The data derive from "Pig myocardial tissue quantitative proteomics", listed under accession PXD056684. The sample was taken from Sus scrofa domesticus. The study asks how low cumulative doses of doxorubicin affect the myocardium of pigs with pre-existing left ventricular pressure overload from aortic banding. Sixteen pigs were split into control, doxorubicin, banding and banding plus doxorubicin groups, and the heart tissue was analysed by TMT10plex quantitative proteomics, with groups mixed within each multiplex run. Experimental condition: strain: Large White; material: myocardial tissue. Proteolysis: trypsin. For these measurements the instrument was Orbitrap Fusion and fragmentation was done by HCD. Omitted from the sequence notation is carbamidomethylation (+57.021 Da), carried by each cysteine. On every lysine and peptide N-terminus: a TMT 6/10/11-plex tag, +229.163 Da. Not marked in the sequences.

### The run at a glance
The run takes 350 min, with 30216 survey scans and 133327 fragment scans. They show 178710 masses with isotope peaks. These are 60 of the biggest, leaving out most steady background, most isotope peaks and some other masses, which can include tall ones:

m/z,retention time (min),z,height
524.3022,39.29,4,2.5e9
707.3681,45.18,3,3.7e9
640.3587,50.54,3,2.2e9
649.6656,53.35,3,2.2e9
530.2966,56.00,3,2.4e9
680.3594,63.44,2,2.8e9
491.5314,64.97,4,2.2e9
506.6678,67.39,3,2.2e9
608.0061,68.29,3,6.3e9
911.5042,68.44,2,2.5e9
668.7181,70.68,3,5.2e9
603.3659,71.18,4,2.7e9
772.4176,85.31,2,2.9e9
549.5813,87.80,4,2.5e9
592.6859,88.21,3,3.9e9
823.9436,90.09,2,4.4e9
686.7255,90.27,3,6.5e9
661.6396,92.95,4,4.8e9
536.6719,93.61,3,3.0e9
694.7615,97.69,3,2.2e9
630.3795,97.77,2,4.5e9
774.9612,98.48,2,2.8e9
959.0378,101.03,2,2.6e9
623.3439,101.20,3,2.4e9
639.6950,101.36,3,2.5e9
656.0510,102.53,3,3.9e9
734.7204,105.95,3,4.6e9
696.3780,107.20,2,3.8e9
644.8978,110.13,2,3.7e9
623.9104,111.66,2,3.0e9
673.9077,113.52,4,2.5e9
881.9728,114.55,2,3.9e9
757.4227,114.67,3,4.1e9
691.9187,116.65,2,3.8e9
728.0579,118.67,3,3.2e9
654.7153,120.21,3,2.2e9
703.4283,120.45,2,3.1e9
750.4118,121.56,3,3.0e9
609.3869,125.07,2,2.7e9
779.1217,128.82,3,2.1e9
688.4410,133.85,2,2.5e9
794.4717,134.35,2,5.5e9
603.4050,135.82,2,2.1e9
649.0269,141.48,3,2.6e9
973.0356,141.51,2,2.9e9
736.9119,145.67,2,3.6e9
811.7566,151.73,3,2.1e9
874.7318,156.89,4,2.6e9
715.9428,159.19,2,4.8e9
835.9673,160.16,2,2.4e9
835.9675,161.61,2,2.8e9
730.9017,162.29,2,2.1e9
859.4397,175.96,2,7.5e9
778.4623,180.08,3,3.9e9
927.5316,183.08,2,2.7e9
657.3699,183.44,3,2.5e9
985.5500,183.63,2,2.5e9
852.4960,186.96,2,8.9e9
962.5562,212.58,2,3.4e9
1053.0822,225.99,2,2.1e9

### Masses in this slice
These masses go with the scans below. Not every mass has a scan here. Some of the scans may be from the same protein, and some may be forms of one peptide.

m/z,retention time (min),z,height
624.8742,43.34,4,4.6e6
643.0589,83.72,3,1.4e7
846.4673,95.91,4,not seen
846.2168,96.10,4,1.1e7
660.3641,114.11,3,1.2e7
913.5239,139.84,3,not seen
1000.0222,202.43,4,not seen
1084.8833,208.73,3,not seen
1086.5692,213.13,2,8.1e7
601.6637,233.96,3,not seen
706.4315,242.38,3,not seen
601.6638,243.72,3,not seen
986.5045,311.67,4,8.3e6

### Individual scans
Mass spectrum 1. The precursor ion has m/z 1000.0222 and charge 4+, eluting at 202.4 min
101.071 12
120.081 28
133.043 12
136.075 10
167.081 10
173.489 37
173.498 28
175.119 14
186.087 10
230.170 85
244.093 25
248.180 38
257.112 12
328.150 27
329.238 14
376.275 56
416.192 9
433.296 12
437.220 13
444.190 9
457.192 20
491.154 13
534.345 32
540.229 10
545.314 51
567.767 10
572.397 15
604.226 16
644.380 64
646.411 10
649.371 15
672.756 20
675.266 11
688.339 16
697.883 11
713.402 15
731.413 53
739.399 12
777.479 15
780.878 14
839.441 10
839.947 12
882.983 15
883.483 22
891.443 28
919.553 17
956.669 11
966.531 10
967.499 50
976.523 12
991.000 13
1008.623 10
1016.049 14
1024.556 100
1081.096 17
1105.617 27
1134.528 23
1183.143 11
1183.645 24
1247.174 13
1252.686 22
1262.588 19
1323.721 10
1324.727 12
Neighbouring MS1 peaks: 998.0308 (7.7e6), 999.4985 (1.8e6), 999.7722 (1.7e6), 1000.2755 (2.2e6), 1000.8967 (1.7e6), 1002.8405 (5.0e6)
Best hit: VTDVSCQDQIQGAGFLPSVLCEENKIDTGK at M+1 [99%]
Matched peaks:
1024.556  y14++
230.170  intact tag
644.380  b4+
376.275  y1+
731.413  b5+
545.314  b3+
534.345  y3+
120.081  F immonium
891.443  b6+
244.093  int(QD)
1183.645  y17++ M+1
1134.528  b8+
883.483  y11++ M+1
1262.588  b9+
1081.096  y15++
649.371  y4+
713.402  b5-H2O+
882.983  y11++
1016.049  y14-NH3++
329.238  b1+
1247.174  y19++
491.154  int(SCQD)
433.296  y2+
101.071  Q immonium
133.043  C(cam) immonium
1183.143  y17++
186.087  int(QG)

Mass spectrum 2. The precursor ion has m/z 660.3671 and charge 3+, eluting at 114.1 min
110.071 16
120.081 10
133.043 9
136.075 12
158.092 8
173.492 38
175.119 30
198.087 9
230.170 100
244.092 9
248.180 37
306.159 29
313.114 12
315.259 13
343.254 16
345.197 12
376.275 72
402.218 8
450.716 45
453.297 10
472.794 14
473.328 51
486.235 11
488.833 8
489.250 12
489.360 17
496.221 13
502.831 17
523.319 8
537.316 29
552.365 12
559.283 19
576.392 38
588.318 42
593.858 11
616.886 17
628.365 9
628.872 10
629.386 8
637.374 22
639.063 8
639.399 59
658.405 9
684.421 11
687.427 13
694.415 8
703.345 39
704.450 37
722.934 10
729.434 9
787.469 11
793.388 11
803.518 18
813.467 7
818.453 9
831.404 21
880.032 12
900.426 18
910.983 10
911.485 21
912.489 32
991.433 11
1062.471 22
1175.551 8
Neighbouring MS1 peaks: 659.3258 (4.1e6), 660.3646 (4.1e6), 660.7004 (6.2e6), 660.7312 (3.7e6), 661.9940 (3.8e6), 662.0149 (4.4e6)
Best hit: DKLEEISLASEMR [95%]
Matched peaks:
230.170  intact tag
175.119  y1+
306.159  y2+
537.316  b5++
637.374  b7++
472.794  b4++
345.197  b1+
793.388  y7+
593.858  b6++
628.872  b7-H2O++ M+1
628.365  b7-H2O++
729.434  b9++
158.092  y1-NH3+
Likely co-fragmented peptide: GDSVDQCALVQSIK/3 at m/z 660.03, with y1+ 376.275, b2+ 402.218, b3+ 489.250, y2+ 489.360, y3+ 576.392, b4+ 588.318, b5+ 703.345, y4+ 704.450, y5+ 803.518, b6+ 831.404, b7+ 991.433, b8+ 1062.471, b9+ 1175.551

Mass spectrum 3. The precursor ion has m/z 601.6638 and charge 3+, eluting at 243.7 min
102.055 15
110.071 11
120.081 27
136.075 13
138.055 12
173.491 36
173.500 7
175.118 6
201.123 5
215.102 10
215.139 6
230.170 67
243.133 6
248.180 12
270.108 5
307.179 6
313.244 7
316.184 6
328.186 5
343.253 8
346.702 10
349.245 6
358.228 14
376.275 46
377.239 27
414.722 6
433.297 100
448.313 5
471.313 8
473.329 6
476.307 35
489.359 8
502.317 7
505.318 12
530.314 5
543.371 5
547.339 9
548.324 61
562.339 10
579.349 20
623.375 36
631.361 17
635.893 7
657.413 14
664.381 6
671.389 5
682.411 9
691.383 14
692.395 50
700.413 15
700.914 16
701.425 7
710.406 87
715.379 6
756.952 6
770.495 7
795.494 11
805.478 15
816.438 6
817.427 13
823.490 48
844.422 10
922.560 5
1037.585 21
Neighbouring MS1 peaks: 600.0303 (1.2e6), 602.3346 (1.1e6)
Best hit: LMAFLYTNDEK [70%] or something unlisted [30%]
Matched peaks:
230.170  intact tag
692.395  b4+
376.275  y1+
120.081  F immonium
102.055  E immonium
805.478  b5+
136.075  Y immonium
817.427  y5-H2O+
505.318  y2+
343.253  b1+

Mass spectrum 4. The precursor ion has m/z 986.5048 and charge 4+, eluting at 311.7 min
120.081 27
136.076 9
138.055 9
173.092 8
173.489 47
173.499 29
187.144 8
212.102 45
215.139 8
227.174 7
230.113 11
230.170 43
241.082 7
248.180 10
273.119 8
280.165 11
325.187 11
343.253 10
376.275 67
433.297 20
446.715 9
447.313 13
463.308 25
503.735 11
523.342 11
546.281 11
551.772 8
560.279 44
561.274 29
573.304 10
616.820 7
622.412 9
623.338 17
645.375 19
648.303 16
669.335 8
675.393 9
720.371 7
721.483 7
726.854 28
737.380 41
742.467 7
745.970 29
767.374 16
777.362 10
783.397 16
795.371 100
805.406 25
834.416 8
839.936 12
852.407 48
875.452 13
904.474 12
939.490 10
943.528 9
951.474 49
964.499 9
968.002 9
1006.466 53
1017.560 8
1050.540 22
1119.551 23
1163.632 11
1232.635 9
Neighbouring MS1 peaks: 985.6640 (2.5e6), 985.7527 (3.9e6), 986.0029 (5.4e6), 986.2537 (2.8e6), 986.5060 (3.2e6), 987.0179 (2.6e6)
Best hit: ESDSFPNILAESGQETAQTQISTLLVVDNCSK at M+3 [90%]
Matched peaks:
795.371  b5+
376.275  y1+
1006.466  b7+
951.474  y6+
852.407  y5+
212.102  int(PN)
230.170  intact tag
737.380  y4+
561.274  b3+
120.081  F immonium
463.308  y2+
1119.551  b8+
1050.540  y7+
623.338  y3+
767.374  a5+
648.303  b4+
1163.632  y8+
325.187  int(PNI)
230.113  int(QT)
777.362  b5-H2O+
1232.635  b9+
187.144  int(TL-CO)
215.139  int(TL)
273.119  int(SGQ)
173.092  int(TA)
227.174  int(IL)

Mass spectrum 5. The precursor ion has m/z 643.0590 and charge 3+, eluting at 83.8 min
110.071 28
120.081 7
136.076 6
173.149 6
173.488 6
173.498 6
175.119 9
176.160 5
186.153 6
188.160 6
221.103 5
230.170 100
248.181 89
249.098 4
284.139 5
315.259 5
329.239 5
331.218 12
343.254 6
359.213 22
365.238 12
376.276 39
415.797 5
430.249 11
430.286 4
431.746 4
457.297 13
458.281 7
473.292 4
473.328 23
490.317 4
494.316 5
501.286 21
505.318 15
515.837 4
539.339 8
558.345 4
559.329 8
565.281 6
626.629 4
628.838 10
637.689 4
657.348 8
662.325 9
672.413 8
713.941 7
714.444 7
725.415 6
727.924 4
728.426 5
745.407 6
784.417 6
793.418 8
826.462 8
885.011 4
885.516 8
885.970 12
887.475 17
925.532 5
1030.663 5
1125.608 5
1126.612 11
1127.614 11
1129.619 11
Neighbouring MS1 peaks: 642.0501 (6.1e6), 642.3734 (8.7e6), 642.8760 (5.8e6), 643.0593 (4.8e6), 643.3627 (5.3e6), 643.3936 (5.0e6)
Best hit: EAAPWIAEKPK [99%]
Matched peaks:
230.170  intact tag
376.276  y1+
473.328  y2+
359.213  b1+
501.286  b3+
331.218  a1+
430.249  b2+
713.941  y8++
714.444  y8++ M+1
784.417  b5+
415.797  y3++
1030.663  y5+
728.426  b9++ M+1
473.292  a3+
558.345  int(AEK)
727.924  b9++
515.837  y5++

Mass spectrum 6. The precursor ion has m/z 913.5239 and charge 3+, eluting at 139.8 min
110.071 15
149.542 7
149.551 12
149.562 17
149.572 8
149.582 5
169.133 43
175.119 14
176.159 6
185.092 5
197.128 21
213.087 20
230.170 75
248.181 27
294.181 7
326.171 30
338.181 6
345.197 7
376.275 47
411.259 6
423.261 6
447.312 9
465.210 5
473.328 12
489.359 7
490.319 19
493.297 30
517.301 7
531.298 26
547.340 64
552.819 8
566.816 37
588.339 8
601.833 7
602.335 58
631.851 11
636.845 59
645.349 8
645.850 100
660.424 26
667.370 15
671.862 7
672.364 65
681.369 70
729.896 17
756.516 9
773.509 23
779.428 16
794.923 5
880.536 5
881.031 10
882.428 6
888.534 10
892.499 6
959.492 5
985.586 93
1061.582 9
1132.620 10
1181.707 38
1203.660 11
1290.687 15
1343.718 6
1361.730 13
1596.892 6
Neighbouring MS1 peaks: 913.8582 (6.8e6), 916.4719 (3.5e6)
Best hit: KEESEAASAPVPVPDLLGNK [99%]
Matched peaks:
645.850  b8++
985.586  y7+
230.170  intact tag
681.369  b9++
672.364  b9-H2O++
547.340  y3+
636.845  b8-H2O++
602.335  b7++
376.275  y1+
169.133  int(PV-CO)
1181.707  y9+
566.816  b6++
326.171  int(PDL)
493.297  y7++
660.424  y4+
531.298  b5++
773.509  y5+
197.128  int(PV)
213.087  int(PD)
490.319  y2+
729.896  b10++
779.428  b11++
1290.687  b8+
1361.730  b9+
1203.660  b7+
1132.620  b6+
888.534  y6+
1061.582  b5+
294.181  int(PVP)
423.261  b3++
1343.718  b9-H2O+
185.092  int(PD-CO)

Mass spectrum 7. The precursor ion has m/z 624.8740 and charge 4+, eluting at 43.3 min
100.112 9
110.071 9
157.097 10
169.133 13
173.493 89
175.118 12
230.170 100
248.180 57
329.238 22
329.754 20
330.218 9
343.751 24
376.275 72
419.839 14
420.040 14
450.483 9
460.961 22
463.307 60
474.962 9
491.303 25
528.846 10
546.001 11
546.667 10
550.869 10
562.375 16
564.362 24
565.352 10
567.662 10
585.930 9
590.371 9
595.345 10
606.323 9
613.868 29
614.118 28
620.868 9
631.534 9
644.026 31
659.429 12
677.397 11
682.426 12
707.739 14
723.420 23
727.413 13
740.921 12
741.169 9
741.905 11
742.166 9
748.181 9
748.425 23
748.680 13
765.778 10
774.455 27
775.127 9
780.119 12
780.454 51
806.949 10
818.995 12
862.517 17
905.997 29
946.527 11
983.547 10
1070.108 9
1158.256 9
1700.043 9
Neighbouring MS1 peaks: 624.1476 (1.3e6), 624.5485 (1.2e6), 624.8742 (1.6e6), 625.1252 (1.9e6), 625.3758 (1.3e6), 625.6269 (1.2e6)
Best hit: VKPTATAPRPSGTPSVDK [99%]
Matched peaks:
230.170  intact tag
376.275  y1+
905.997  y16++
774.455  y5+
491.303  y2+
564.362  b7++
343.751  b2++
723.420  y17+++
329.238  b1+
460.961  b9+++
707.739  b17+++
682.426  b9-NH3++
677.397  y4+
528.846  b6++
806.949  y14++
590.371  y3+

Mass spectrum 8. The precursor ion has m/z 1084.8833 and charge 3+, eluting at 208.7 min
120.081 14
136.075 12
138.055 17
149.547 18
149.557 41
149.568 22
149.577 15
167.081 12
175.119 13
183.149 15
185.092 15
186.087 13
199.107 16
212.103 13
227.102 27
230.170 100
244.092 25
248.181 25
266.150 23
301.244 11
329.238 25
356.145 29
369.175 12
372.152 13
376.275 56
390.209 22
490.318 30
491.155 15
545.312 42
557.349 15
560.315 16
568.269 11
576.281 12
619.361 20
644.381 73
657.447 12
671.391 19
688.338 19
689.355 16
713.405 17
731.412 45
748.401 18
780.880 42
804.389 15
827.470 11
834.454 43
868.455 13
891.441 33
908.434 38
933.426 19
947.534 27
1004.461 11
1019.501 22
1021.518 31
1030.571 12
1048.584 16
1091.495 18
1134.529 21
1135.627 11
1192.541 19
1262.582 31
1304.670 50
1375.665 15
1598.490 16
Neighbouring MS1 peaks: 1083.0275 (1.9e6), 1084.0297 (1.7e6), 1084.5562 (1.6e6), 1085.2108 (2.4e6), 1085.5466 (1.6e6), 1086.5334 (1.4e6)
Best hit: VTDVSCQDQIQGAGFLPSVLCEENK [99%]
Matched peaks:
230.170  intact tag
644.381  b4+
376.275  y1+
1304.670  y9+
731.412  b5+
545.312  b3+
908.434  y5+
891.441  b6+
1021.518  y6+
1262.582  b9+
490.318  y2+
329.238  b1+
1019.501  b7+
1134.529  b8+
619.361  y3+
748.401  y4+
713.405  b5-H2O+
1375.665  b10+
491.155  int(SCQD)
120.081  F immonium
372.152  int(QDQ)
186.087  int(GAG)
301.244  a1+

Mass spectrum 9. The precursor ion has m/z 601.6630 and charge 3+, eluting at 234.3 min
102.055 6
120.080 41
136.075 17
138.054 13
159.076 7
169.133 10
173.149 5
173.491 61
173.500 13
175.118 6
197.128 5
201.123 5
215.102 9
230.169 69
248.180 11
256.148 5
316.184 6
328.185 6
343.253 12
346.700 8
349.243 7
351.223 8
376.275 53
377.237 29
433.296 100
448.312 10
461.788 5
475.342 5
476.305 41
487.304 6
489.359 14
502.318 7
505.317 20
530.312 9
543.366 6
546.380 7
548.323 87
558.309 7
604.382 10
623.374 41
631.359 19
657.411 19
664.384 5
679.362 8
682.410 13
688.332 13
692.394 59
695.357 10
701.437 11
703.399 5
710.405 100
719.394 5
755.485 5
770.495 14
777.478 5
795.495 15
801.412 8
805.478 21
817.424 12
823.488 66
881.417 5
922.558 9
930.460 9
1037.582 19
Best hit: LMAFLYTNDEK [70%] or something unlisted [30%]
Matched peaks:
230.169  intact tag
692.394  b4+
376.275  y1+
120.080  F immonium
805.478  b5+
505.317  y2+
136.075  Y immonium
343.253  b1+
817.424  y5-H2O+
102.055  E immonium
487.304  y2-H2O+

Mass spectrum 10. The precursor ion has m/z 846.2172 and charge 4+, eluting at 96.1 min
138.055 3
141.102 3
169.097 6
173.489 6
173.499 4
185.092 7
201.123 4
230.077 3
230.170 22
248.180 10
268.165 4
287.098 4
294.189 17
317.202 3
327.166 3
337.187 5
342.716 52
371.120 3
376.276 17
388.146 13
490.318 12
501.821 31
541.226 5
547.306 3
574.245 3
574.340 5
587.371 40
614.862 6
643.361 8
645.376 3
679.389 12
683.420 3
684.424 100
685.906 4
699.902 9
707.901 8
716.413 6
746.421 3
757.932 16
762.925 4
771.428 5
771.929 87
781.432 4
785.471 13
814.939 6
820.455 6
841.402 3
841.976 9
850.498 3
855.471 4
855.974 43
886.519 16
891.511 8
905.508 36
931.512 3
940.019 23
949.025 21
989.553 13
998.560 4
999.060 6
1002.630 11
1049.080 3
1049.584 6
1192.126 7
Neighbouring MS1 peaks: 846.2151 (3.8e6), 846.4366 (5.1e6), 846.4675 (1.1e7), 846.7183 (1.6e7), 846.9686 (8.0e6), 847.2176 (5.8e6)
Best hit: SSGIAKPEEGQPAVSVTGNDITTPPNK [99%]
Matched peaks:
684.424  y4+
771.929  b11++
342.716  y4++
855.974  b13++
587.371  y3+
905.508  b14++
501.821  b6++
940.019  b15-H2O++
230.170  intact tag
949.025  b15++
294.189  y3++
376.276  y1+
886.519  y6+
785.471  y5+
989.553  b16-H2O++
388.146  int(TGND)
679.389  b9++
490.318  y2+
1002.630  b6+
707.901  b10++
1192.126  b20++
169.097  int(PA)
614.862  b8++
820.455  b12++
999.060  b16++ M+1
1049.584  b17++ M+1
574.340  b4+
541.226  int(PEEGQ)
287.098  int(GND)
268.165  int(PAV)
201.123  int(VT)
998.560  b16++
762.925  b11-H2O++
141.102  int(PA-CO)
1049.080  b17++
645.376  b5+
230.077  int(ND)
317.202  b1+

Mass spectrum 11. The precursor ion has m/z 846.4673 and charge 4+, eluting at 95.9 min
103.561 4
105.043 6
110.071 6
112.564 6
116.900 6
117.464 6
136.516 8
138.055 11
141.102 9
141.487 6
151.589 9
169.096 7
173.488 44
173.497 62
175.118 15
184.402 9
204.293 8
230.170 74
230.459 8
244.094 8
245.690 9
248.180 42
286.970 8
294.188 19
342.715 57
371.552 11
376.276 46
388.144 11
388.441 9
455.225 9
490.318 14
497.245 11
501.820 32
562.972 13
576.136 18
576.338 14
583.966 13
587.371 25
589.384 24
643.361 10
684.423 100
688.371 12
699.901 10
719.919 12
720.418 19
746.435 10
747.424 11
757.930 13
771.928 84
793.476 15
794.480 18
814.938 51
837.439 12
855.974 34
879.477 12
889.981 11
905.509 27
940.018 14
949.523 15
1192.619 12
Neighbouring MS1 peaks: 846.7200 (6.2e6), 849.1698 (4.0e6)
Best hit: SSGIAKPEEGQPAVSVTGNDITTPPNK at M+1 [85%] or something unlisted [15%]
Matched peaks:
684.423  y4+
771.928  b11++
230.170  intact tag
342.715  y4++
376.276  y1+
855.974  b13++
501.820  b6++
905.509  b14++
587.371  y3+
294.188  y3++
940.018  b15-H2O++
490.318  y2+
388.144  int(TGND)

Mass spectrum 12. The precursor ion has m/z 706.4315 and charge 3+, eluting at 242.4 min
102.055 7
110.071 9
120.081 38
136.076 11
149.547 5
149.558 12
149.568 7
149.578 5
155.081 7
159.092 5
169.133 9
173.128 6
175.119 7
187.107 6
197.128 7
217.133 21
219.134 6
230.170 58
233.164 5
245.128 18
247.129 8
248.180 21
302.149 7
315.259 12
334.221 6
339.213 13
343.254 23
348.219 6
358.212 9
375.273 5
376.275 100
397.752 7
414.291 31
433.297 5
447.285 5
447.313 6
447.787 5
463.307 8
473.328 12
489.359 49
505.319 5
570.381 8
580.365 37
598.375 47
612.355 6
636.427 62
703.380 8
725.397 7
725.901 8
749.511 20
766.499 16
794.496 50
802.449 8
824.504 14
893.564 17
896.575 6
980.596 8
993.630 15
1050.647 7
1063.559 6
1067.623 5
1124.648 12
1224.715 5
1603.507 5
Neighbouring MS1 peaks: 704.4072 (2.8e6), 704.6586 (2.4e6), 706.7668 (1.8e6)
Best hit: IAPSPVVSSGPFLFIK [99%]
Matched peaks:
376.275  y1+
636.427  y3+
230.170  intact tag
794.496  b6+
489.359  y2+
598.375  b4+
120.081  F immonium
580.365  b4-H2O+
414.291  b2+
343.254  b1+
217.133  int(PF-CO)
749.511  y4+
245.128  int(PF)
893.564  b7+
766.499  a6+
993.630  y6+
315.259  a1+
1124.648  b10+
358.212  int(PFL)
169.133  int(PV-CO)
570.381  a4+
980.596  b8+
1050.647  y7+
197.128  int(PV)
302.149  int(GPF)
155.081  int(GP)
187.107  int(VS)
896.575  y5+
1067.623  b9+
1224.715  y9+

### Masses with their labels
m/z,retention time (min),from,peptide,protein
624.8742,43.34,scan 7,VKPTATAPRPSGTPSVDK,MAP4
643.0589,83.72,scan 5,EAAPWIAEKPK,MAP4
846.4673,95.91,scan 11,SSGIAKPEEGQPAVSVTGNDITTPPNK at M+1,MAP4
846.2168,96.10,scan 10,SSGIAKPEEGQPAVSVTGNDITTPPNK,MAP4
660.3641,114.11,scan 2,DKLEEISLASEMR,MAP4
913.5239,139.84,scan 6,KEESEAASAPVPVPDLLGNK,MAP4
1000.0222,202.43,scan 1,VTDVSCQDQIQGAGFLPSVLCEENKIDTGK at M+1,MAP4
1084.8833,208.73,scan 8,VTDVSCQDQIQGAGFLPSVLCEENK,MAP4
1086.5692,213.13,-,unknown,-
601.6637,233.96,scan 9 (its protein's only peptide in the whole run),LMAFLYTNDEK (uncertain),"Reverse transcriptase domain-containing protein (A0A8D1F372), if the peptide is right (rests on one peptide)"
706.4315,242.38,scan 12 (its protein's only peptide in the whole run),IAPSPVVSSGPFLFIK,NRP1 (rests on one peptide)
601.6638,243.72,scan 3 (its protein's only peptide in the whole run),LMAFLYTNDEK (uncertain),"Reverse transcriptase domain-containing protein (A0A8D1F372), if the peptide is right (rests on one peptide)"
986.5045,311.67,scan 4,ESDSFPNILAESGQETAQTQISTLLVVDNCSK at M+3,MAP4

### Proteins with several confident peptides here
- Scans 1, 2, 4, 5, 6, 7, 8, 10 and 11: 8 peptides of Microtubule-associated protein (MAP4, A0A8D1R5F3). These scans cover residues 1172-1182, 1287-1316, 1419-1450, 1575-1594, 1633-1645, 1757-1783 and 1987-2004 of its 2249 residues.